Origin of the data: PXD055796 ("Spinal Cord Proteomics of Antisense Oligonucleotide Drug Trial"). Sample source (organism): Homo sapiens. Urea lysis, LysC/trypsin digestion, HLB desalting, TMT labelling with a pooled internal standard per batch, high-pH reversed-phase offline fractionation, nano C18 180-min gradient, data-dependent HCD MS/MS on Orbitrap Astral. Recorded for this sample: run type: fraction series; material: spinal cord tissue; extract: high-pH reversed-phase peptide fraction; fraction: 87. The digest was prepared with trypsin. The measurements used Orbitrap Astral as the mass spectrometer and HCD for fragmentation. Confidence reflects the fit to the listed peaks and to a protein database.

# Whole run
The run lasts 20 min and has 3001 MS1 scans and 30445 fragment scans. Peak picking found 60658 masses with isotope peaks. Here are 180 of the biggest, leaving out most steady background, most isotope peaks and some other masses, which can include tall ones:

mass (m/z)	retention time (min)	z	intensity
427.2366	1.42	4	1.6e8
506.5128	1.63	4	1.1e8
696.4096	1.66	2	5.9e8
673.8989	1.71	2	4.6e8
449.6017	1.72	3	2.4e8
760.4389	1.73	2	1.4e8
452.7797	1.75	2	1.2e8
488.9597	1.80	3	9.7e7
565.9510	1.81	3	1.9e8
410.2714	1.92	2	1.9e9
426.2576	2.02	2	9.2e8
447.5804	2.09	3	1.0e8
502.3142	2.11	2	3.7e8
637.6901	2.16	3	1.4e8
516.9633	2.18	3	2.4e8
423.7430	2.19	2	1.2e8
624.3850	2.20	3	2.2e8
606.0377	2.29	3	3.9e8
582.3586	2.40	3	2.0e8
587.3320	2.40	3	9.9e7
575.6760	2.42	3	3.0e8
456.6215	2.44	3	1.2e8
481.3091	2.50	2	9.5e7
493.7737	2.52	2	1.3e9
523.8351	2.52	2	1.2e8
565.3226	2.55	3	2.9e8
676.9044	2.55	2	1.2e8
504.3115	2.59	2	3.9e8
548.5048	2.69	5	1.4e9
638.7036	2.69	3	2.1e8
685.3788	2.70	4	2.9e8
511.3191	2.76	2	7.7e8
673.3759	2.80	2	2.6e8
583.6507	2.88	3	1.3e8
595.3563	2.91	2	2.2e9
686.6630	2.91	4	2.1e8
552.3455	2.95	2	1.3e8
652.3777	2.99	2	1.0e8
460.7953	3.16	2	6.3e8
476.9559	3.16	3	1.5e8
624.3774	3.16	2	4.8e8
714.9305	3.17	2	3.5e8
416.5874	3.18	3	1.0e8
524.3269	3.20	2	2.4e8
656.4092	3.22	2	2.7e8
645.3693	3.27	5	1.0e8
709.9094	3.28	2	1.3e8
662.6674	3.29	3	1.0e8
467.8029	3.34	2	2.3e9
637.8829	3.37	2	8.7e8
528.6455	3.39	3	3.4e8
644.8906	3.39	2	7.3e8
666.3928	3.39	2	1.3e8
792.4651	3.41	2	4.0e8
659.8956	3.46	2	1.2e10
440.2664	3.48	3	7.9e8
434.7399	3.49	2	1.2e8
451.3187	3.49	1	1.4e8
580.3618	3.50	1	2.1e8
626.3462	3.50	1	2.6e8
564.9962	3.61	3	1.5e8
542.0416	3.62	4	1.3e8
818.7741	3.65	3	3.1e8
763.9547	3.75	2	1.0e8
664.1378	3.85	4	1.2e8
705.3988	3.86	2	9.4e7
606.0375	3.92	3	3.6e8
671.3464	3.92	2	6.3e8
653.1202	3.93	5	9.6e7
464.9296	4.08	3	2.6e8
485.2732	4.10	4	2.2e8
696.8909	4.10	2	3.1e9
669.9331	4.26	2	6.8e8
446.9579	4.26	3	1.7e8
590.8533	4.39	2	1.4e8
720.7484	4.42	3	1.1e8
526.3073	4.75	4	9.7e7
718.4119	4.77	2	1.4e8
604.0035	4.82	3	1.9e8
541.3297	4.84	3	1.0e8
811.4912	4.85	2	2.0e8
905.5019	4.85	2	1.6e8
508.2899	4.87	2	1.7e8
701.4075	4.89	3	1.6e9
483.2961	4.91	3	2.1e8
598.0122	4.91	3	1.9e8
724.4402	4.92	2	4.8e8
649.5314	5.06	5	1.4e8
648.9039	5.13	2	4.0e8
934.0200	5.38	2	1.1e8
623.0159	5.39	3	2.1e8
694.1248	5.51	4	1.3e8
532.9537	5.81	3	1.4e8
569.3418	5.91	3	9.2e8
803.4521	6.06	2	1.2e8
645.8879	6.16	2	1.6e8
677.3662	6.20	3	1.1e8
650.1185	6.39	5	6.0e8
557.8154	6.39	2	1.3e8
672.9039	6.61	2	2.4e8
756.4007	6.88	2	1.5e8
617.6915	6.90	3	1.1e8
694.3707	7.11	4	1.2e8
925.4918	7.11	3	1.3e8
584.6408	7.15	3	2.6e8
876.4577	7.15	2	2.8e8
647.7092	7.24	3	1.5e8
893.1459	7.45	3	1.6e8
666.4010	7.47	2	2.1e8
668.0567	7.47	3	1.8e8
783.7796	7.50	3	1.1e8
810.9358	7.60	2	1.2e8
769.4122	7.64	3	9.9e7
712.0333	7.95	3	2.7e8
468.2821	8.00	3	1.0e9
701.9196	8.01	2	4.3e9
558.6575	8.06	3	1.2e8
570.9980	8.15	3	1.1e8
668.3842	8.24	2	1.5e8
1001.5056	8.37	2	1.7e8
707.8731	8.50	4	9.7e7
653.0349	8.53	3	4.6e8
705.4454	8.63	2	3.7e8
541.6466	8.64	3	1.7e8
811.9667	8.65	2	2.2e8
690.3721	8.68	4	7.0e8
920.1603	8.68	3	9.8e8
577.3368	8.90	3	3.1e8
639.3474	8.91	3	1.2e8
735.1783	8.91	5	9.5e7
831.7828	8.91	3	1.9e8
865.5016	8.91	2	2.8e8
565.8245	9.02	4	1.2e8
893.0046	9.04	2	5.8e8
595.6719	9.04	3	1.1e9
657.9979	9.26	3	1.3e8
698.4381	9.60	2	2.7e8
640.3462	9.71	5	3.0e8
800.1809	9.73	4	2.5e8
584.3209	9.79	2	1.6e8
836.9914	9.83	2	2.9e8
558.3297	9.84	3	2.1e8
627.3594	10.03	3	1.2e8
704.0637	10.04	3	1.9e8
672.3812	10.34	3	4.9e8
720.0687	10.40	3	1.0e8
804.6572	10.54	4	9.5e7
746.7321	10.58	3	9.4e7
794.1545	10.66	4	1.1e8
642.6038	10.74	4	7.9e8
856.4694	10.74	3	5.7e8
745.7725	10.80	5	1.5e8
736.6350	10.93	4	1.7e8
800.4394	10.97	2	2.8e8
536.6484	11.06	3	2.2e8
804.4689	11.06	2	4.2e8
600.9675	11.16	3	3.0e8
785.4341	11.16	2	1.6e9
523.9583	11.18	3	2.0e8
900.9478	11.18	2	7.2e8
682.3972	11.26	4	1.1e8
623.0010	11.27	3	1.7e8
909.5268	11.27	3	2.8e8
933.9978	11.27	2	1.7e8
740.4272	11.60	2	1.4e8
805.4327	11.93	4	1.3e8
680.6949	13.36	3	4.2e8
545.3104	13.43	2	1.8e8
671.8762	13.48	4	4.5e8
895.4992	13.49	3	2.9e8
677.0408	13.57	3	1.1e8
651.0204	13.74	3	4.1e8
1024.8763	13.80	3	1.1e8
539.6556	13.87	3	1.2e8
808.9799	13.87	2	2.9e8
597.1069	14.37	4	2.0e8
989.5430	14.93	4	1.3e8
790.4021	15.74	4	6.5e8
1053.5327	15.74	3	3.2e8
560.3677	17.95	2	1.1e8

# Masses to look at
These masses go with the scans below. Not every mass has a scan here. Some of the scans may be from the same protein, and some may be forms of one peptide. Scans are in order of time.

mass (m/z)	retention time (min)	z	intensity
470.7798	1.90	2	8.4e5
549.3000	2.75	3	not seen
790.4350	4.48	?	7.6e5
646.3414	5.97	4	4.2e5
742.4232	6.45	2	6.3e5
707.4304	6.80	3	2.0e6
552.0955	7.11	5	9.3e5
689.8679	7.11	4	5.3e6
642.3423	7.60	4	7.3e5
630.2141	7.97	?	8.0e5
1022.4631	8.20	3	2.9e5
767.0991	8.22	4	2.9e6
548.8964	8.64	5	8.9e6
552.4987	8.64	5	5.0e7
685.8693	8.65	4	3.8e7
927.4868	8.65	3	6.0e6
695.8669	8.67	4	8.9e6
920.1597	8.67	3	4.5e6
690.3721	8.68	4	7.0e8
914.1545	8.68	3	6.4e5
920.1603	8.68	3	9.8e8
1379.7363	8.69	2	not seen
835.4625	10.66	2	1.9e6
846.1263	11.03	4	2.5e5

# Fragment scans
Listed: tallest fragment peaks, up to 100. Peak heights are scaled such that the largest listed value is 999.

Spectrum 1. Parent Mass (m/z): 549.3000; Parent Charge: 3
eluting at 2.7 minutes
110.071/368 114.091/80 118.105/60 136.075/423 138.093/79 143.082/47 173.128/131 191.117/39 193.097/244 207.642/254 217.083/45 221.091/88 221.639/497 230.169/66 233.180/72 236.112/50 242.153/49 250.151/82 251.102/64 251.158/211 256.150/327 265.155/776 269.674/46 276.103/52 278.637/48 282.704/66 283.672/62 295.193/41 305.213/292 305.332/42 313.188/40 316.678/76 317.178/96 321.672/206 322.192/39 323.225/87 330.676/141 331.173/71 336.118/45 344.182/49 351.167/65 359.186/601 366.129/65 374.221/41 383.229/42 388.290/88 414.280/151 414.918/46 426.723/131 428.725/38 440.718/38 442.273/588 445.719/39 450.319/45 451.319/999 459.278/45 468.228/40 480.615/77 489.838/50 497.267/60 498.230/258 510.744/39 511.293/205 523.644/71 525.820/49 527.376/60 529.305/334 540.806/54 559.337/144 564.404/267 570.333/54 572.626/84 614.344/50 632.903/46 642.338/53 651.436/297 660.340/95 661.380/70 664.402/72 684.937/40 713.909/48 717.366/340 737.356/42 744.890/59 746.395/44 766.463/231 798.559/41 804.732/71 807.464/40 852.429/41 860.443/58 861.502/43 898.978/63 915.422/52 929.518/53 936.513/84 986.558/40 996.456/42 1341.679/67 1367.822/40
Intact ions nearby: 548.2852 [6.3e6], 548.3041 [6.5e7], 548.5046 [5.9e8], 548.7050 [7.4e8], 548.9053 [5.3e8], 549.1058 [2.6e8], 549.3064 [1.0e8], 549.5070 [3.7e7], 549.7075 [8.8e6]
Best candidate: (+304.21)-HSMGYDSLK(+304.21)
ID confidence: confident
Protein: Neuroserpin (SERPINI1, Q99574)
Interpreted peaks: 451.319: y1, 564.404: y2, 282.704: y2^2, 651.436: y3, 766.463: y4, 929.518: y5, 986.558: y6, 442.273: b1, 221.639: b1^2, 529.305: b2, 265.155: b2^2, 660.340: b3, 330.676: b3^2, 717.366: b4, 359.186: b4^2, 440.718: b5^2, 498.230: b6^2, 511.293: b2-H2O, 256.150: b2-H2O^2, 642.338: b3-H2O, 321.672: b3-H2O^2, 414.280: a1, 193.097: int GY-CO, 221.091: int GY, 276.103: int SMG, 336.118: int GYD, 366.129: int YDS, 110.071: imm(H), 136.075: imm(Y), 305.213: intact tag

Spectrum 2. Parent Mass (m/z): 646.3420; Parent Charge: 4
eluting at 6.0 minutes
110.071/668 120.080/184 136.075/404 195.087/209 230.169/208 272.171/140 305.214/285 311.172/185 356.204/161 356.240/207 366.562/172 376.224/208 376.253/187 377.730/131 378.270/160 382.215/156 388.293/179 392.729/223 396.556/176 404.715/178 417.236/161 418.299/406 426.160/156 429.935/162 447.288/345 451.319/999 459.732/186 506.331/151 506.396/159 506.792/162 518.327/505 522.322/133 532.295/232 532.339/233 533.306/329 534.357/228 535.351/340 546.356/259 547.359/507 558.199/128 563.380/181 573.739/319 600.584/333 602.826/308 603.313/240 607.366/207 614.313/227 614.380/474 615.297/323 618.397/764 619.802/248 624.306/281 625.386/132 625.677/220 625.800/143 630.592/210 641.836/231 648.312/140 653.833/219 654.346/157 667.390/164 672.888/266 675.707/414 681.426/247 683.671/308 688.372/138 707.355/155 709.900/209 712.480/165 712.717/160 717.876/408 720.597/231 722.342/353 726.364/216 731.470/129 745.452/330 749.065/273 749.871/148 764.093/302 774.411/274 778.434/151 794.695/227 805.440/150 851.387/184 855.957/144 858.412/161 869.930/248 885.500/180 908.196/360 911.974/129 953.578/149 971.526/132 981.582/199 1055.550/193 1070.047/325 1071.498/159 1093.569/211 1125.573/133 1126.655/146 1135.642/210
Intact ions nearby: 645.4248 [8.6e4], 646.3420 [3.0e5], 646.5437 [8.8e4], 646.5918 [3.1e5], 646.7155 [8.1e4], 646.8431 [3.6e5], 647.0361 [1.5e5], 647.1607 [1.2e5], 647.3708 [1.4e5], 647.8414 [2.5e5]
Best candidate: TK(+304.21)PSDEEM(+15.99)LFIYGHYK(+304.21)
ID confidence: probable
Close rivals: TK(+304.21)P(+15.99)SDEEMLFIYGHYK(+304.21) (unlikely)
Same sequence; the site is what is uncertain.
Protein: Acyl-CoA-binding protein (DBI, P07108)
Interpreted peaks, assuming the first: 451.319: y1, 614.380: y2, 376.224: y3^2, 971.526: y5, 672.888: y8^2, 683.671: y14^3, 534.357: b2, 417.236: b5^2, 619.802: b8^2, 749.871: b10^2, 641.836: prec-H2O^4, 110.071: imm(H), 120.080: imm(F), 136.075: imm(Y), 305.214: intact tag

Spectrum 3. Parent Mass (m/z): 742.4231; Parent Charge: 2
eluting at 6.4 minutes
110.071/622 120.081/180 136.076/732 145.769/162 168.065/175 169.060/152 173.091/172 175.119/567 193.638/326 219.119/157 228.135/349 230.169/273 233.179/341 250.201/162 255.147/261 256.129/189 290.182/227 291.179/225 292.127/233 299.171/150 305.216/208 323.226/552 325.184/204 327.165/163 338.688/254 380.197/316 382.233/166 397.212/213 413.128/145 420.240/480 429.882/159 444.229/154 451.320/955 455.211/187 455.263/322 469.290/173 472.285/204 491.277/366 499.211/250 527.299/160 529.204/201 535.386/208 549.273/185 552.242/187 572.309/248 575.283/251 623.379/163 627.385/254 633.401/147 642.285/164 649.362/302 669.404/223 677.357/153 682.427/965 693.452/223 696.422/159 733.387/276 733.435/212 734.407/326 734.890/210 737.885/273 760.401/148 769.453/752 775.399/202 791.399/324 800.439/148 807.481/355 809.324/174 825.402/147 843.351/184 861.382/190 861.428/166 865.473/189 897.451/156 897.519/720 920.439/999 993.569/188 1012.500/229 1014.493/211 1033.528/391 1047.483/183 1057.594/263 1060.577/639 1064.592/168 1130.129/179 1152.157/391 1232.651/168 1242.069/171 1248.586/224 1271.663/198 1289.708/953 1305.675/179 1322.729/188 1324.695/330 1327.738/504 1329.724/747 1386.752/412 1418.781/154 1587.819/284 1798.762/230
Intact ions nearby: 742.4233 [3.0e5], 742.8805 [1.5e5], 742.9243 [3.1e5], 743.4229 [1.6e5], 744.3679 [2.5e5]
Best candidate: (+304.21)-DAWNELK(+304.21)
ID confidence: confident
Protein: Acyl-CoA-binding protein (DBI, P07108)
Interpreted peaks: 451.320: y1, 693.452: y3, 807.481: y4, 993.569: y5, 1064.592: y6, 420.240: b1, 491.277: b2, 677.357: b3, 791.399: b4, 920.439: b5, 1033.528: b6, 649.362: a3, 305.216: intact tag

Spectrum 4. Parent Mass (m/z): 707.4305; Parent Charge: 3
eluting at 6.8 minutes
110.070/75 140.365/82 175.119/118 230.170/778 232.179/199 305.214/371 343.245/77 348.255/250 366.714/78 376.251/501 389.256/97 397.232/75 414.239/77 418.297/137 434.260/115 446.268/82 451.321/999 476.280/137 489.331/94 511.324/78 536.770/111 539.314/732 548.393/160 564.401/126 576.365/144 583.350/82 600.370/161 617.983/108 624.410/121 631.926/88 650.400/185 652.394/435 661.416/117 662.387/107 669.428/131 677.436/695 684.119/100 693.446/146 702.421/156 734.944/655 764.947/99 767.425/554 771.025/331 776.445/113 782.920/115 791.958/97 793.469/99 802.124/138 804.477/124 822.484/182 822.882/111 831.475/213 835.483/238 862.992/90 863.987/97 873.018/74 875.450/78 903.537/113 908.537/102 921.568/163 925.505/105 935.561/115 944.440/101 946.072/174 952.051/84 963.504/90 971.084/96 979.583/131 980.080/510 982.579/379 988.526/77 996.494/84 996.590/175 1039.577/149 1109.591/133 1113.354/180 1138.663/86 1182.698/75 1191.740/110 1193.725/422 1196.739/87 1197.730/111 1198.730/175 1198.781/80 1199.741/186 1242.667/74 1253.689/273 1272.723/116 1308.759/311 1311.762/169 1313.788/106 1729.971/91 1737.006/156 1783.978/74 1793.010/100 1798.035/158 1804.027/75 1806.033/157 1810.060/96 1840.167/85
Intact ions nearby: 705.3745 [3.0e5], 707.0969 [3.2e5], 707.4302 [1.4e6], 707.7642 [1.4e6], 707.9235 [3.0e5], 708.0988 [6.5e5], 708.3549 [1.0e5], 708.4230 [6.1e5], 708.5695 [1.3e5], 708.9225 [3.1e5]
Best candidate: (+304.21)-AYIN(+0.98)K(+304.21)VEELK(+304.21)
ID confidence: confident
Protein: Acyl-CoA-binding protein (DBI, P07108)
Interpreted peaks: 451.321: y1, 564.401: y2, 693.446: y3, 822.484: y4, 921.568: y5, 677.436: y6^2, 734.944: y7^2, 873.018: y9^2, 376.251: b1, 539.314: b2, 652.394: b3, 767.425: b4, 1199.741: b5, 600.370: b5^2, 835.483: b9^2, 804.477: y4-H2O, 903.537: y5-H2O, 1182.698: b5-NH3, 348.255: a1, 511.324: a2, 624.410: a3, 661.416: int IN(+0.98)K(+304.21), 776.445: int N(+0.98)K(+304.21)VE, 305.214: intact tag

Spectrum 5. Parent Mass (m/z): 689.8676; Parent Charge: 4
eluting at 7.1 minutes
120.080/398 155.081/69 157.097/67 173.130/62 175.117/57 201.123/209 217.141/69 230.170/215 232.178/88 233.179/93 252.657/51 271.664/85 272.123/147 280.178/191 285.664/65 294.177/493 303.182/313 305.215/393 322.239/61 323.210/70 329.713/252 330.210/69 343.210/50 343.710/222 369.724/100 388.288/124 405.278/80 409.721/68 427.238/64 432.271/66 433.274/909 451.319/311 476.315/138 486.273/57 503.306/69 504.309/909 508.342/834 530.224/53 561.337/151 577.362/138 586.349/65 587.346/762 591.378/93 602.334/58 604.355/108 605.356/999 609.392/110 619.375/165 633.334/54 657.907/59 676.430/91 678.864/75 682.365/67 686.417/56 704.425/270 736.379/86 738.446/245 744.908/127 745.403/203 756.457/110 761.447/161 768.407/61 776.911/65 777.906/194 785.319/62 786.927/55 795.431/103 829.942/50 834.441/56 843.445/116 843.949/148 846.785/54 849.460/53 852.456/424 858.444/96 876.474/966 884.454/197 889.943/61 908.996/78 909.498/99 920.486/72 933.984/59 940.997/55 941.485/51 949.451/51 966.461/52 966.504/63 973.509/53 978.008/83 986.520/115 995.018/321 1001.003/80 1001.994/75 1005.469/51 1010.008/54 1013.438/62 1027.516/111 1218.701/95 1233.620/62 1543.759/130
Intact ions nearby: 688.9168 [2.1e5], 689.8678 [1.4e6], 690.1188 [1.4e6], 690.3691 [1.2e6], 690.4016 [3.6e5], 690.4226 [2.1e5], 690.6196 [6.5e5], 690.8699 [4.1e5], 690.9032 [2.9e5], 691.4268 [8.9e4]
Best candidate: (+304.21)-QATVGDINTERP(+15.99)GMLD(-18.01)FTGK(+304.21)
ID confidence: likely
Close rivals: (+304.21)-QATVGDINTERPGM(+15.99)LD(-18.01)FTGK(+304.21) (unlikely); (+304.21)-QATVGDINTERPGM(+15.99)LDFT(-18.01)GK(+304.21) (unlikely)
Same sequence; the site is what is uncertain.
Protein: Acyl-CoA-binding protein (DBI, P07108)
Interpreted peaks, assuming the first: 451.319: y1, 508.342: y2, 609.392: y3, 756.457: y4, 427.238: y5^2, 776.911: y11^2, 884.454: y13^2, 940.997: y14^2, 433.274: b1, 504.309: b2, 605.356: b3, 704.425: b4, 761.447: b5, 876.474: b6, 745.403: b11^2, 1001.003: b16^2, 591.378: y3-H2O, 738.446: y4-H2O, 369.724: y4-H2O^2, 587.346: b3-H2O, 686.417: b4-H2O, 405.278: a1, 476.315: a2, 577.362: a3, 676.430: a4, 157.097: int VG, 173.130: int TV-CO, 201.123: int TV, 272.123: int VGD, 120.080: imm(F), 305.215: intact tag

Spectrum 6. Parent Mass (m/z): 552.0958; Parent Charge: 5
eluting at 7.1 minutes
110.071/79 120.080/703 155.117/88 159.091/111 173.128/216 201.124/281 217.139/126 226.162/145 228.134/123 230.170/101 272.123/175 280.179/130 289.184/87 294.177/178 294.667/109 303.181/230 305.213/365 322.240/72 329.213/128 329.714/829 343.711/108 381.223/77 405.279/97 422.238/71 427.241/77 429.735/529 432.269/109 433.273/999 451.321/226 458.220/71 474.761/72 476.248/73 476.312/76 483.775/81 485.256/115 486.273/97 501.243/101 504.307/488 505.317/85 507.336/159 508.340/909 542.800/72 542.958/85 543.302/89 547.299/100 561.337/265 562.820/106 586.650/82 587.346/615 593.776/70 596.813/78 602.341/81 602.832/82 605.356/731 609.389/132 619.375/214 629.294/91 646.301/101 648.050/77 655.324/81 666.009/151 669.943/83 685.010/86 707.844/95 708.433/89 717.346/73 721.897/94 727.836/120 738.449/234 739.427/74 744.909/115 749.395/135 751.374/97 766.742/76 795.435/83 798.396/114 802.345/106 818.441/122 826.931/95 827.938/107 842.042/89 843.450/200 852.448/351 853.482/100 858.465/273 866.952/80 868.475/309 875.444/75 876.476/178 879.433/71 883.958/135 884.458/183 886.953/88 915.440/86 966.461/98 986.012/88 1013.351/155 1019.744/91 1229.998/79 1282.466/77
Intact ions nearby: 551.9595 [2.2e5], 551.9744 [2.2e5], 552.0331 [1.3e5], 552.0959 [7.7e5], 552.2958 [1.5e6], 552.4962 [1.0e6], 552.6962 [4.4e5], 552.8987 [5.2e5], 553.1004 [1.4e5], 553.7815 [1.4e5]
Best candidate: (+304.21)-QATVGDINTERPGM(+15.99)LD(-18.01)FTGK(+304.21)
ID confidence: unlikely
Close rivals: (+304.21)-QATVGDINTE(-18.01)RPGM(+15.99)LDFTGK(+304.21) (unlikely); (+304.21)-QATVGDINTERP(+15.99)GMLDFT(-18.01)GK(+304.21) (unlikely); (+304.21)-QATVGD(-18.01)INTERPGM(+15.99)LDFTGK(+304.21) (unlikely)
Same sequence; the site is what is uncertain.
Protein: Acyl-CoA-binding protein (DBI, P07108), if the peptide is right
Interpreted peaks, assuming the first: 451.321: y1, 226.162: y1^2, 508.340: y2, 609.389: y3, 853.482: y5, 427.241: y5^2, 483.775: y6^2, 884.458: y13^2, 666.009: y15^3, 685.010: y16^3, 433.273: b1, 504.307: b2, 605.356: b3, 876.476: b6, 738.449: y4-H2O, 739.427: y4-NH3, 818.441: y12-H2O^2, 875.444: y13-H2O^2, 587.346: b3-H2O, 858.465: b6-H2O, 886.953: b14-H2O^2, 405.279: a1, 476.312: a2, 173.128: int TV-CO, 201.124: int TV, 228.134: int IN, 272.123: int VGD, 458.220: int RPGM(+15.99), 501.243: int NTER, 120.080: imm(F), 305.213: intact tag

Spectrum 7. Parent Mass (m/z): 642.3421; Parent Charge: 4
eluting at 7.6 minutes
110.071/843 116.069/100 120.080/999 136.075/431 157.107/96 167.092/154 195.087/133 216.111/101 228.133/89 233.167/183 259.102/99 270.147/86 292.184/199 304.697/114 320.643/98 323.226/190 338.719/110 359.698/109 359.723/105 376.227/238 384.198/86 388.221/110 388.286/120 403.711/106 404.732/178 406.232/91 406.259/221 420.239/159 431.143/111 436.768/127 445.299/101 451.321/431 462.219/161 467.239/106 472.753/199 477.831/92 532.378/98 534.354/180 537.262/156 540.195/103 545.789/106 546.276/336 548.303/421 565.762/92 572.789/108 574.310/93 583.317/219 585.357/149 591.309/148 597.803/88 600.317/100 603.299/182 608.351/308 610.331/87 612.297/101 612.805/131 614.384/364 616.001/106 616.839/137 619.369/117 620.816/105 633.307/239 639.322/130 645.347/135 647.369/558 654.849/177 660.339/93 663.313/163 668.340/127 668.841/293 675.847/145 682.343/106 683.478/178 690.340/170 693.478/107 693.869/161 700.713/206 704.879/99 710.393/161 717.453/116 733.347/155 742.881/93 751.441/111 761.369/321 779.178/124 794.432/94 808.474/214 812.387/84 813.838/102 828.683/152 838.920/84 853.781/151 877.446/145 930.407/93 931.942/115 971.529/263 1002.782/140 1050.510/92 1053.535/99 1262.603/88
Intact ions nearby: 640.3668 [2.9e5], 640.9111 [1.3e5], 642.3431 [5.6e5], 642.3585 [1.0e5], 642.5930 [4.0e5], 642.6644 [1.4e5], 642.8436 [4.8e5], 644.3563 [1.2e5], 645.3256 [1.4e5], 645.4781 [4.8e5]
Compared with scan 2, this peptide measures about 16.00 Da lighter. Shared peaks include scan 2's b2, y1, y2, y3^2 and y5.
Best candidate: TK(+304.21)PSDEEMLFIYGHYK(+304.21)
ID confidence: confident
Protein: Acyl-CoA-binding protein (DBI, P07108)
Interpreted peaks: 451.321: y1, 614.384: y2, 751.441: y3, 376.227: y3^2, 808.474: y4, 404.732: y4^2, 971.529: y5, 534.354: b2, 359.723: b4^2, 546.276: b7^2, 668.340: b9^2, 472.753: b6-H2O^2, 603.299: b8-NH3^2, 110.071: imm(H), 120.080: imm(F), 136.075: imm(Y)

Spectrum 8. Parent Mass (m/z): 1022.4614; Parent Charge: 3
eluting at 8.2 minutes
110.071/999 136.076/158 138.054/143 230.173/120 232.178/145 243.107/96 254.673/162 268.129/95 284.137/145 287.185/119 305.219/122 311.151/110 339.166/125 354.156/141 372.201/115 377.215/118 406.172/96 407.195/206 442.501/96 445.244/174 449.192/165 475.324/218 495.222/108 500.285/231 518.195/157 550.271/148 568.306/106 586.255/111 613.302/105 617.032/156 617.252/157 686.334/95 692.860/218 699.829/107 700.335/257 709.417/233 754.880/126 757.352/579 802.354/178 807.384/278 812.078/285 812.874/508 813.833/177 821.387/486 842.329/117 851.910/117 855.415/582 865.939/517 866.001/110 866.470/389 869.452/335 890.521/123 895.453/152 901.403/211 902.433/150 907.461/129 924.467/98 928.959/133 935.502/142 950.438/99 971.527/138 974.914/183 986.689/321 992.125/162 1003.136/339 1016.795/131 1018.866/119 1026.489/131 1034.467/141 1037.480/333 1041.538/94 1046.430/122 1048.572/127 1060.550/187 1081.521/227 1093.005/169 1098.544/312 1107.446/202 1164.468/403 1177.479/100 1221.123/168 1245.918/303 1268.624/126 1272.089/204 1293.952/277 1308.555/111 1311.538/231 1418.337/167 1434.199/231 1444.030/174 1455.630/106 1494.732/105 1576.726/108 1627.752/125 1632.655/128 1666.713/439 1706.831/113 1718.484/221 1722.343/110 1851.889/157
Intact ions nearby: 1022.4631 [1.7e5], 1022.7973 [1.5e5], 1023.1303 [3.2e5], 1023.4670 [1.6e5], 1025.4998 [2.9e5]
Best candidate: (+304.21)-GLAYC(+57.02)ETHYNQLFGDVC(+57.02)FHC(+57.02)NR
ID confidence: confident
Protein: LIM and senescent cell antigen-like-containing domain protein 1 (LIMS1, P48059)
Interpreted peaks: 449.192: y3, 586.255: y4, 1107.446: y8, 1164.468: y9, 1311.538: y10, 1666.713: y13, 1034.467: y16^2, 475.324: b2, 709.417: b4, 869.452: b5, 700.335: b9^2, 757.352: b10^2, 821.387: b11^2, 1037.480: b15^2, 974.914: y15-H2O^2, 1081.521: b7-H2O, 812.874: b11-NH3^2, 1016.795: prec-NH3^3, 406.172: int YNQ, 110.071: imm(H), 136.076: imm(Y)

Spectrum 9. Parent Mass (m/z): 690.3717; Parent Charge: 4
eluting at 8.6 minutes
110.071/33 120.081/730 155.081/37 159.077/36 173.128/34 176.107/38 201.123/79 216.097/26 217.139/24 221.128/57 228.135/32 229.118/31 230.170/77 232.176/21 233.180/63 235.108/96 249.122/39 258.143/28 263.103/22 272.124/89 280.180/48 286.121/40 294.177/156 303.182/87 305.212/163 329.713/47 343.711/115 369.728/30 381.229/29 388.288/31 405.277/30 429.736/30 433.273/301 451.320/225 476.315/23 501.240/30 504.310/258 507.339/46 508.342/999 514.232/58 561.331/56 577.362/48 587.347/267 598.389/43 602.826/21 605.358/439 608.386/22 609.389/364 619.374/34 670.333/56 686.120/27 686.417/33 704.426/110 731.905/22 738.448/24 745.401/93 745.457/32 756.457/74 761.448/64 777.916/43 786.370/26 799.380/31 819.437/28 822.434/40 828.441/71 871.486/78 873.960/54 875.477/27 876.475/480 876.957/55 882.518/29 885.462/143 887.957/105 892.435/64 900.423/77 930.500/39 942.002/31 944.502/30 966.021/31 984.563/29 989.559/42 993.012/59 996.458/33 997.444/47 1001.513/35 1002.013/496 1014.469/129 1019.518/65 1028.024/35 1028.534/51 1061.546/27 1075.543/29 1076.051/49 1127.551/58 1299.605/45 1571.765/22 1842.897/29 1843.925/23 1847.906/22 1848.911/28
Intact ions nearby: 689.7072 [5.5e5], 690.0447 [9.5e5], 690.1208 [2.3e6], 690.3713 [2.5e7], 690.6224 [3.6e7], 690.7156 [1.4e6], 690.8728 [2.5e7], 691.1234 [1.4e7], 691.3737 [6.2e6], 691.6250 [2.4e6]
Best candidate: (+304.21)-QATVGDINTERPGMLDFTGK(+304.21)
ID confidence: confident
Protein: Acyl-CoA-binding protein (DBI, P07108)
Interpreted peaks: 451.320: y1, 508.342: y2, 609.389: y3, 756.457: y4, 871.486: y5, 984.563: y6, 777.916: y11^2, 828.441: y12^2, 885.462: y13^2, 942.002: y14^2, 1028.024: y16^2, 433.273: b1, 504.310: b2, 605.358: b3, 704.426: b4, 761.448: b5, 876.475: b6, 989.559: b7, 745.401: b11^2, 822.434: b13^2, 887.957: b14^2, 944.502: b15^2, 1002.013: b16^2, 1075.543: b17^2, 738.448: y4-H2O, 369.728: y4-H2O^2, 819.437: y12-H2O^2, 876.957: y13-NH3^2, 1019.518: y16-NH3^2, 587.347: b3-H2O, 686.417: b4-H2O, 993.012: b16-H2O^2, 405.277: a1, 476.315: a2, 577.362: a3, 686.120: prec-NH3^4, 155.081: int PG, 159.077: int TG, 173.128: int TV-CO, 201.123: int TV, 216.097: int NT, 221.128: int FT-CO, 228.135: int IN, 229.118: int DI, 235.108: int DF-CO, 249.122: int FT, 258.143: int TVG, 263.103: int DF, 272.124: int VGD, 286.121: int PGM, 501.240: int NTER, 514.232: int PGMLD, 120.081: imm(F), 305.212: intact tag, 1028.534: y16^2+i, 1076.051: b17^2+i

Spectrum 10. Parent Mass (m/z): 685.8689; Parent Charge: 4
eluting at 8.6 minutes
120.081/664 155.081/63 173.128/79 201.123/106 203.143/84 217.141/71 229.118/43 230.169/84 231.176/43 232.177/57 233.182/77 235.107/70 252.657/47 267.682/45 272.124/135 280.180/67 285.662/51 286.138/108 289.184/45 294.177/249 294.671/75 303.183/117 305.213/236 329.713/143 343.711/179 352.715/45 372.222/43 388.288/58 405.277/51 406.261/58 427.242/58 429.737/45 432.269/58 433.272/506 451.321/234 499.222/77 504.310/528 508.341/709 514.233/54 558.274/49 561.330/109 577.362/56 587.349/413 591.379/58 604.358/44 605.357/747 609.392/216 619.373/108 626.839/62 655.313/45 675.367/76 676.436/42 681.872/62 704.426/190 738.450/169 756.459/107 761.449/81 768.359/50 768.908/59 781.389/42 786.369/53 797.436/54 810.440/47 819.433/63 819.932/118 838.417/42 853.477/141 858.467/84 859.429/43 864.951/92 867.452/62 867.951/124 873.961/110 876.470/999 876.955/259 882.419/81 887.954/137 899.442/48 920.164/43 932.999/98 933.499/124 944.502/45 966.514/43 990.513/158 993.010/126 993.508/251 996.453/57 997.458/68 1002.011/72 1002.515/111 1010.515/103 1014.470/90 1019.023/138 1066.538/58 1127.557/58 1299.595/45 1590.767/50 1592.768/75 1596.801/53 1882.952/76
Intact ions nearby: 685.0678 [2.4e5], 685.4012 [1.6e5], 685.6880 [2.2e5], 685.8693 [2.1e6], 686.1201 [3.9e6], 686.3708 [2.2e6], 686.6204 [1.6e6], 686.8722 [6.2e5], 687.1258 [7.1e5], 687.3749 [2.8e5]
Relative to scan 9, the neutral mass is about 18.01 Da lighter. Shared peaks include scan 9's b5, b6, b14^2, b15^2, y1, y2, y3 and y4. Moved by the same mass, divided by the ion's charge: that scan's b16^2 to 993.010, b17^2 to 1066.538, y5 to 853.477, y11^2 to 768.908, y12^2 to 819.433.
Best candidate: (+304.21)-QATVGDINTERPGMLD(-18.01)FTGK(+304.21)
ID confidence: probable
Protein: Acyl-CoA-binding protein (DBI, P07108)
Interpreted peaks: 451.321: y1, 508.341: y2, 609.392: y3, 756.459: y4, 853.477: y5, 427.242: y5^2, 768.908: y11^2, 819.433: y12^2, 932.999: y14^2, 990.513: y15^2, 1019.023: y16^2, 433.272: b1, 504.310: b2, 605.357: b3, 704.426: b4, 761.449: b5, 876.470: b6, 887.954: b14^2, 944.502: b15^2, 993.010: b16^2, 1066.538: b17^2, 591.379: y3-H2O, 738.450: y4-H2O, 810.440: y12-H2O^2, 867.452: y13-H2O^2, 867.951: y13-NH3^2, 1010.515: y16-NH3^2, 587.349: b3-H2O, 858.467: b6-H2O, 405.277: a1, 577.362: a3, 676.436: a4, 155.081: int PG, 173.128: int TV-CO, 201.123: int TV, 229.118: int DI, 272.124: int VGD, 286.138: int GDI, 120.081: imm(F), 305.213: intact tag, 819.932: y12^2+i, 933.499: y14^2+i, 993.508: b16^2+i

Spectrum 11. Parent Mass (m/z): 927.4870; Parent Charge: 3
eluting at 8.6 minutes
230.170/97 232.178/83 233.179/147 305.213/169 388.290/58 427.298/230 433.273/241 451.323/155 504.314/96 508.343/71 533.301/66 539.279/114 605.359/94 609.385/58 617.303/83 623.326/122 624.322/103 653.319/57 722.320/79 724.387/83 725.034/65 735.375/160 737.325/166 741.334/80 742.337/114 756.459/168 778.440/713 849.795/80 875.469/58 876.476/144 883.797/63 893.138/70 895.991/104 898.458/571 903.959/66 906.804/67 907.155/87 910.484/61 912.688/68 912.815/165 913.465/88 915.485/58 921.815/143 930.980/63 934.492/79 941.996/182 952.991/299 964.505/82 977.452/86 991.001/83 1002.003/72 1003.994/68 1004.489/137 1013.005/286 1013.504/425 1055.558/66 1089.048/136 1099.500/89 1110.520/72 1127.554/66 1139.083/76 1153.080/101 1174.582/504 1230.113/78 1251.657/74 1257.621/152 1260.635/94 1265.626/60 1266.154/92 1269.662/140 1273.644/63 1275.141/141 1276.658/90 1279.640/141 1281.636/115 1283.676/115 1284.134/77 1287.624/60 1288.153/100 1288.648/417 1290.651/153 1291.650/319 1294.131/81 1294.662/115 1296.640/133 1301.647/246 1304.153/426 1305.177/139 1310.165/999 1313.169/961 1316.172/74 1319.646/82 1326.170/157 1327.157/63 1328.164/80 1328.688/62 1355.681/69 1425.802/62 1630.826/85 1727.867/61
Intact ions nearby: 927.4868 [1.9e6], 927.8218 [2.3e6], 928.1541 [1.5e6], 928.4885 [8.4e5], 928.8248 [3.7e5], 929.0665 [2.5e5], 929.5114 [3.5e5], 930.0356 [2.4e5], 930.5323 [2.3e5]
Compared with scan 9, this peptide measures about 21.98 Da heavier. The peaks in common include that scan's b1, b2, b3, y1, y2, y3, y4 and y14^2. Shifted by that mass, divided by the ion's charge: that scan's b6 to 898.458, b16^2 to 1013.005.
Best candidate: (+304.21)-QATVGDINTERPGMLDFTGK(+304.21) and a sodium ion in place of a proton (+21.982 Da), position not fixed by the fragments
ID confidence: probable
Protein: Acyl-CoA-binding protein (DBI, P07108)
Interpreted peaks: 451.323: y1, 508.343: y2, 609.385: y3, 756.459: y4, 1269.662: y9, 1425.802: y10, 941.996: y14^2, 1139.083: y18^2, 1174.582: y19^2, 433.273: b1, 504.314: b2, 605.359: b3, 898.458: b6, 1355.681: b10, 1013.005: b16^2, 1251.657: y9-H2O, 1002.003: y15-NH3^2, 1003.994: b16-H2O^2, 1004.489: b16-NH3^2, 921.815: prec-NH3^3, 305.213: intact tag, 1013.504: b16^2+i

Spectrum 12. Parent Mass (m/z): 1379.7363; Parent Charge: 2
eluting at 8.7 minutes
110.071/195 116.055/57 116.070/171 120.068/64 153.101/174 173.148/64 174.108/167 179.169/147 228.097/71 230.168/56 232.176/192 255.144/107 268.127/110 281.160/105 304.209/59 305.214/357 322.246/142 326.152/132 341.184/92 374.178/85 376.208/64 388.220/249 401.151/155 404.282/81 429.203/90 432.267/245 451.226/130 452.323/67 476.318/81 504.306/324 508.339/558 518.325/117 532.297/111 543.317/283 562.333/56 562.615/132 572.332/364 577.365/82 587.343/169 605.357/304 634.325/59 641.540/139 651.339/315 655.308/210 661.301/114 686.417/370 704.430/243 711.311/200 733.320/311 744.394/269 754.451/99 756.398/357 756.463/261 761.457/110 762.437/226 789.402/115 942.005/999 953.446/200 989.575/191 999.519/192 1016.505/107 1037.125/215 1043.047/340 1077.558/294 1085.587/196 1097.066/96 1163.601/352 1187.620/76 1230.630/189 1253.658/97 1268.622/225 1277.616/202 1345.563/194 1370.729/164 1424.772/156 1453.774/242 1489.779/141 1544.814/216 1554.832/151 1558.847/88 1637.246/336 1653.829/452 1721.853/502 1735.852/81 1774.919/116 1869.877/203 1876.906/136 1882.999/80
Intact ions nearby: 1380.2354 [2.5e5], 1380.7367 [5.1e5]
Same neutral mass as scan 9, in a different charge state and at about the same time. Shared peaks include scan 9's b2, b3, b4, b5, b7, y2, y4 and y14^2.
Best candidate: (+304.21)-QATVGDINTERPGMLDFTGK(+304.21)
ID confidence: confident
Protein: Acyl-CoA-binding protein (DBI, P07108)
Interpreted peaks: 508.339: y2, 756.463: y4, 1554.832: y11, 1882.999: y14, 942.005: y14^2, 999.519: y15^2, 1077.558: y17^2, 1163.601: y19^2, 504.306: b2, 605.357: b3, 704.430: b4, 761.457: b5, 989.575: b7, 1489.779: b11, 1774.919: b14, 587.343: b3-H2O, 686.417: b4-H2O, 1085.587: b8-H2O, 1187.620: b9-NH3, 476.318: a2, 577.365: a3, 1370.729: prec-H2O^2, 661.301: int PGMLDF, 305.214: intact tag

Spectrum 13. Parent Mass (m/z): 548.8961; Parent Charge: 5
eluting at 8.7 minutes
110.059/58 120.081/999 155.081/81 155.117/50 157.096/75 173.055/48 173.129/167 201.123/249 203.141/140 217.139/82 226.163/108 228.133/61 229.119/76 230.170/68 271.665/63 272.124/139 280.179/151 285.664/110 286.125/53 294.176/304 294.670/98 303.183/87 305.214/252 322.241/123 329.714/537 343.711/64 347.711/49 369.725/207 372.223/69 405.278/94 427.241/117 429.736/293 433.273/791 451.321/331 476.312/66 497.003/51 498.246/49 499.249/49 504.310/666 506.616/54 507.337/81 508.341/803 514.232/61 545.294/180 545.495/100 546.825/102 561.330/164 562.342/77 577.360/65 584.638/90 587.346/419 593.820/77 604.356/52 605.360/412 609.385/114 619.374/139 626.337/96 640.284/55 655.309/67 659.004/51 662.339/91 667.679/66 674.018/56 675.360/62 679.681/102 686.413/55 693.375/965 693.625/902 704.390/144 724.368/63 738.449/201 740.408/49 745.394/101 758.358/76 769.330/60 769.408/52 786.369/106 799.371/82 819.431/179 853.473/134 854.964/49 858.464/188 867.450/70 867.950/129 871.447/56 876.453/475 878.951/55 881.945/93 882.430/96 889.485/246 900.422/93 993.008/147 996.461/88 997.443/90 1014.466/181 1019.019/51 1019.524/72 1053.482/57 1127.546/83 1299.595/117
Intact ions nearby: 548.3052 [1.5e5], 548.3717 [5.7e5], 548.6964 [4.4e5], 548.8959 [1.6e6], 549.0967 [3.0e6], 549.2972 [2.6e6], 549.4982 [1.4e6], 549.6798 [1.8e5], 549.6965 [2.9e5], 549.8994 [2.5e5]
Best candidate: (+304.21)-QATVGDINTERPGMLD(-18.01)FTGK(+304.21)
ID confidence: possible
Close rivals: (+304.21)-QATVGDINTERPGMLDFT(-18.01)GK(+304.21) (unlikely)
Same sequence; the site is what is uncertain.
Protein: Acyl-CoA-binding protein (DBI, P07108), if the peptide is right
Interpreted peaks, assuming the first: 451.321: y1, 226.163: y1^2, 508.341: y2, 609.385: y3, 853.473: y5, 427.241: y5^2, 626.337: y9^2, 704.390: y10^2, 819.431: y12^2, 876.453: y13^2, 584.638: y13^3, 1019.019: y16^2, 679.681: y16^3, 433.273: b1, 504.310: b2, 605.360: b3, 745.394: b11^2, 993.008: b16^2, 738.449: y4-H2O, 369.725: y4-H2O^2, 867.450: y13-H2O^2, 867.950: y13-NH3^2, 587.346: b3-H2O, 686.413: b4-H2O, 858.464: b6-H2O, 878.951: b14-H2O^2, 405.278: a1, 476.312: a2, 577.360: a3, 545.294: prec-H2O^5, 545.495: prec-NH3^5, 155.081: int PG, 157.096: int VG, 173.055: int GD, 173.129: int TV-CO, 201.123: int TV, 228.133: int IN, 229.119: int DI, 272.124: int VGD, 120.081: imm(F), 305.214: intact tag, 1019.524: y16^2+i

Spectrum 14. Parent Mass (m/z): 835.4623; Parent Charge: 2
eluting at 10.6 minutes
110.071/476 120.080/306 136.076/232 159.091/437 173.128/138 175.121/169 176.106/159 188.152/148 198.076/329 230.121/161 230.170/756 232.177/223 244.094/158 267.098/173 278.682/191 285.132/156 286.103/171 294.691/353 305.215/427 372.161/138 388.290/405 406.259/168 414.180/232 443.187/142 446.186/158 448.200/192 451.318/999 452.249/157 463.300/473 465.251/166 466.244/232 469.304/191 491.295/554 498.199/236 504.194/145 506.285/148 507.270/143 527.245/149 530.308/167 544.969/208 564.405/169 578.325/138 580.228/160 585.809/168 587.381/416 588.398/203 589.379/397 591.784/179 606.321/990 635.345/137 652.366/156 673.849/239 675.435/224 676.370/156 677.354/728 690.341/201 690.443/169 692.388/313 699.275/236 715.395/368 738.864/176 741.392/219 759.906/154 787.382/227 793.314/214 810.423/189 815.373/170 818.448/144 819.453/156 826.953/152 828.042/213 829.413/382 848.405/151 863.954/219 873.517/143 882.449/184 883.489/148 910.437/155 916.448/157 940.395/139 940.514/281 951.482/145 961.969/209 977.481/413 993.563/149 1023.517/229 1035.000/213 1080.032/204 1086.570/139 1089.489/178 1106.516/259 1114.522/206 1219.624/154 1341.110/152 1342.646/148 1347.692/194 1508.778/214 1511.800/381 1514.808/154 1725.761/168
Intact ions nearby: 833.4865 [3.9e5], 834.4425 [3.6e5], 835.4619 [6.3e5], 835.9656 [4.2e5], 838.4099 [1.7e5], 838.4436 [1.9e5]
Compared with scan 3, the neutral mass is about 186.08 Da heavier. Shared peaks include that scan's y1 and y5. Moved by the same mass: scan 3's b1 to 606.321 (b2 here), b2 to 677.354 (b3 here), b4 to 977.481 (b5 here), b5 to 1106.516 (b6 here), b6 to 1219.624 (b7 here).
Best candidate: (+304.21)-WDAWNELK(+304.21)
ID confidence: probable
Protein: Acyl-CoA-binding protein (DBI, P07108)
Interpreted peaks: 451.318: y1, 564.405: y2, 993.563: y5, 491.295: b1, 606.321: b2, 677.354: b3, 977.481: b5, 1106.516: b6, 1219.624: b7, 675.435: y3-H2O, 1089.489: b6-NH3, 463.300: a1, 578.325: a2, 826.953: prec-NH3^2, 159.091: imm(W), 305.215: intact tag

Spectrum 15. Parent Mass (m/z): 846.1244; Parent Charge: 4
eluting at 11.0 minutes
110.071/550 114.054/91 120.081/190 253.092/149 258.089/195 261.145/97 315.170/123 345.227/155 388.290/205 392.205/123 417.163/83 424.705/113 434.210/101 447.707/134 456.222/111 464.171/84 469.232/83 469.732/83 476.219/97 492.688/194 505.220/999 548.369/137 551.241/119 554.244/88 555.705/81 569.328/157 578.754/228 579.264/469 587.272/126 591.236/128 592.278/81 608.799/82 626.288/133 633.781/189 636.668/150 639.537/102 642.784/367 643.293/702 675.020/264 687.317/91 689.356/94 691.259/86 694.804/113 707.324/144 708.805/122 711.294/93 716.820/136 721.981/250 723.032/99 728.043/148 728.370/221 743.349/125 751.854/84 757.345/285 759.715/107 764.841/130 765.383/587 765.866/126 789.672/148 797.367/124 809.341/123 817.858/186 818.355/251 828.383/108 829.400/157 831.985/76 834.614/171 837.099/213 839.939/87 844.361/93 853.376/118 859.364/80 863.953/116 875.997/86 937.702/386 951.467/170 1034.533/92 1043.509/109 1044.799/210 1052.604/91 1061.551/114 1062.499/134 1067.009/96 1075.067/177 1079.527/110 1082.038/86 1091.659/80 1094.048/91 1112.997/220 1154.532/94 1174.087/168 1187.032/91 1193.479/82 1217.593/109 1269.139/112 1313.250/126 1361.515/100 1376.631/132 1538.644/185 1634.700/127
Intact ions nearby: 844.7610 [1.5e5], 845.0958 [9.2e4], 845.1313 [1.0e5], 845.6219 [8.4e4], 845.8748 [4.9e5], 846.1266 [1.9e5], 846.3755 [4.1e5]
Best candidate: (+304.21)-YC(+57.02)EHDFQMLFAPC(+57.02)C(+57.02)HQC(+57.02)GEFIIGR isolated at M+2
ID confidence: likely
Close rivals: (+304.21)-YC(+57.02)EHDFQ(+0.98)MLFAPC(+57.02)C(+57.02)HQC(+57.02)GEFIIGR isolated at M+1 (unlikely); (+304.21)-YC(+57.02)EHDFQMLFAPC(+57.02)C(+57.02)HQ(+0.98)C(+57.02)GEFIIGR isolated at M+1 (unlikely)
The 1 Da shift has two readings: isotope or deamidation.
Protein: LIM and senescent cell antigen-like-containing domain protein 1 (LIMS1, P48059) (or a close relative)
Interpreted peaks, assuming the first: 345.227: y3, 951.467: y8, 1079.527: y9, 608.799: y10^2, 1376.631: y11, 757.345: b3, 447.707: b4^2, 505.220: b5^2, 578.754: b6^2, 642.784: b7^2, 764.841: b9^2, 1062.499: y9-NH3, 844.361: y14-NH3^2, 633.781: b7-H2O^2, 110.071: imm(H), 120.081: imm(F)

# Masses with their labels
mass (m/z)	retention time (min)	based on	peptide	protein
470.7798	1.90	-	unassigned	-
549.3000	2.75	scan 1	(+304.21)-HSMGYDSLK(+304.21)	SERPINI1
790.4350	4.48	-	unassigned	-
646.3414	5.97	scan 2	TK(+304.21)PSDEEM(+15.99)LFIYGHYK(+304.21) (site uncertain)	DBI
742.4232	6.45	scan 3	(+304.21)-DAWNELK(+304.21)	DBI
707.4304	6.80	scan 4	(+304.21)-AYIN(+0.98)K(+304.21)VEELK(+304.21)	DBI
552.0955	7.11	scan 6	(+304.21)-QATVGDINTERPGM(+15.99)LD(-18.01)FTGK(+304.21) (only a guess)	DBI, if the peptide is right
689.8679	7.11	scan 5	(+304.21)-QATVGDINTERP(+15.99)GMLD(-18.01)FTGK(+304.21) (site uncertain)	DBI
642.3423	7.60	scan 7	TK(+304.21)PSDEEMLFIYGHYK(+304.21)	DBI
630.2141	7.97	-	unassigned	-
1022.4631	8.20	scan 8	(+304.21)-GLAYC(+57.02)ETHYNQLFGDVC(+57.02)FHC(+57.02)NR	LIMS1
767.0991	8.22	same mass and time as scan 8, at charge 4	(+304.21)-GLAYC(+57.02)ETHYNQLFGDVC(+57.02)FHC(+57.02)NR	LIMS1
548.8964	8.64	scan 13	(+304.21)-QATVGDINTERPGMLD(-18.01)FTGK(+304.21) (only a guess)	DBI, if the peptide is right
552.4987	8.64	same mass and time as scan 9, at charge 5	(+304.21)-QATVGDINTERPGMLDFTGK(+304.21)	DBI
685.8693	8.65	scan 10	(+304.21)-QATVGDINTERPGMLD(-18.01)FTGK(+304.21)	DBI
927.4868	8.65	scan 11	(+304.21)-QATVGDINTERPGMLDFTGK(+304.21) plus a sodium ion in place of a proton (+21.982 Da), site not determined	DBI
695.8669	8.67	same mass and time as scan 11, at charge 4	(+304.21)-QATVGDINTERPGMLDFTGK(+304.21) plus a sodium ion in place of a proton (+21.982 Da), site not determined	DBI
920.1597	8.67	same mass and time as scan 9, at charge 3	(+304.21)-QATVGDINTERPGMLDFTGK(+304.21)	DBI
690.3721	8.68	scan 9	(+304.21)-QATVGDINTERPGMLDFTGK(+304.21)	DBI
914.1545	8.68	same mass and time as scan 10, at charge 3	(+304.21)-QATVGDINTERPGMLD(-18.01)FTGK(+304.21)	DBI
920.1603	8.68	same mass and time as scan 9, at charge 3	(+304.21)-QATVGDINTERPGMLDFTGK(+304.21)	DBI
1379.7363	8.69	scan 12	(+304.21)-QATVGDINTERPGMLDFTGK(+304.21)	DBI
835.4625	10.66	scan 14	(+304.21)-WDAWNELK(+304.21)	DBI
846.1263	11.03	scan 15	(+304.21)-YC(+57.02)EHDFQMLFAPC(+57.02)C(+57.02)HQC(+57.02)GEFIIGR isolated at M+2 (uncertain)	LIMS1 (or a close relative)

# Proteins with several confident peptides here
- Scans 2, 3, 4, 5, 7, 9, 10, 11, 12 and 14: 5 peptides of Acyl-CoA-binding protein (DBI, P07108). These scans cover residues 18-53, 56-63 and 73-82 of its 87 residues. Scans 6 and 13 may belong here too.
- Scans 8 and 15: 2 peptides of LIM and senescent cell antigen-like-containing domain protein 1 (LIMS1, P48059). These scans cover residues 58-81 and 236-257 of its 325 residues. 1 of the peptides could also come from a close relative.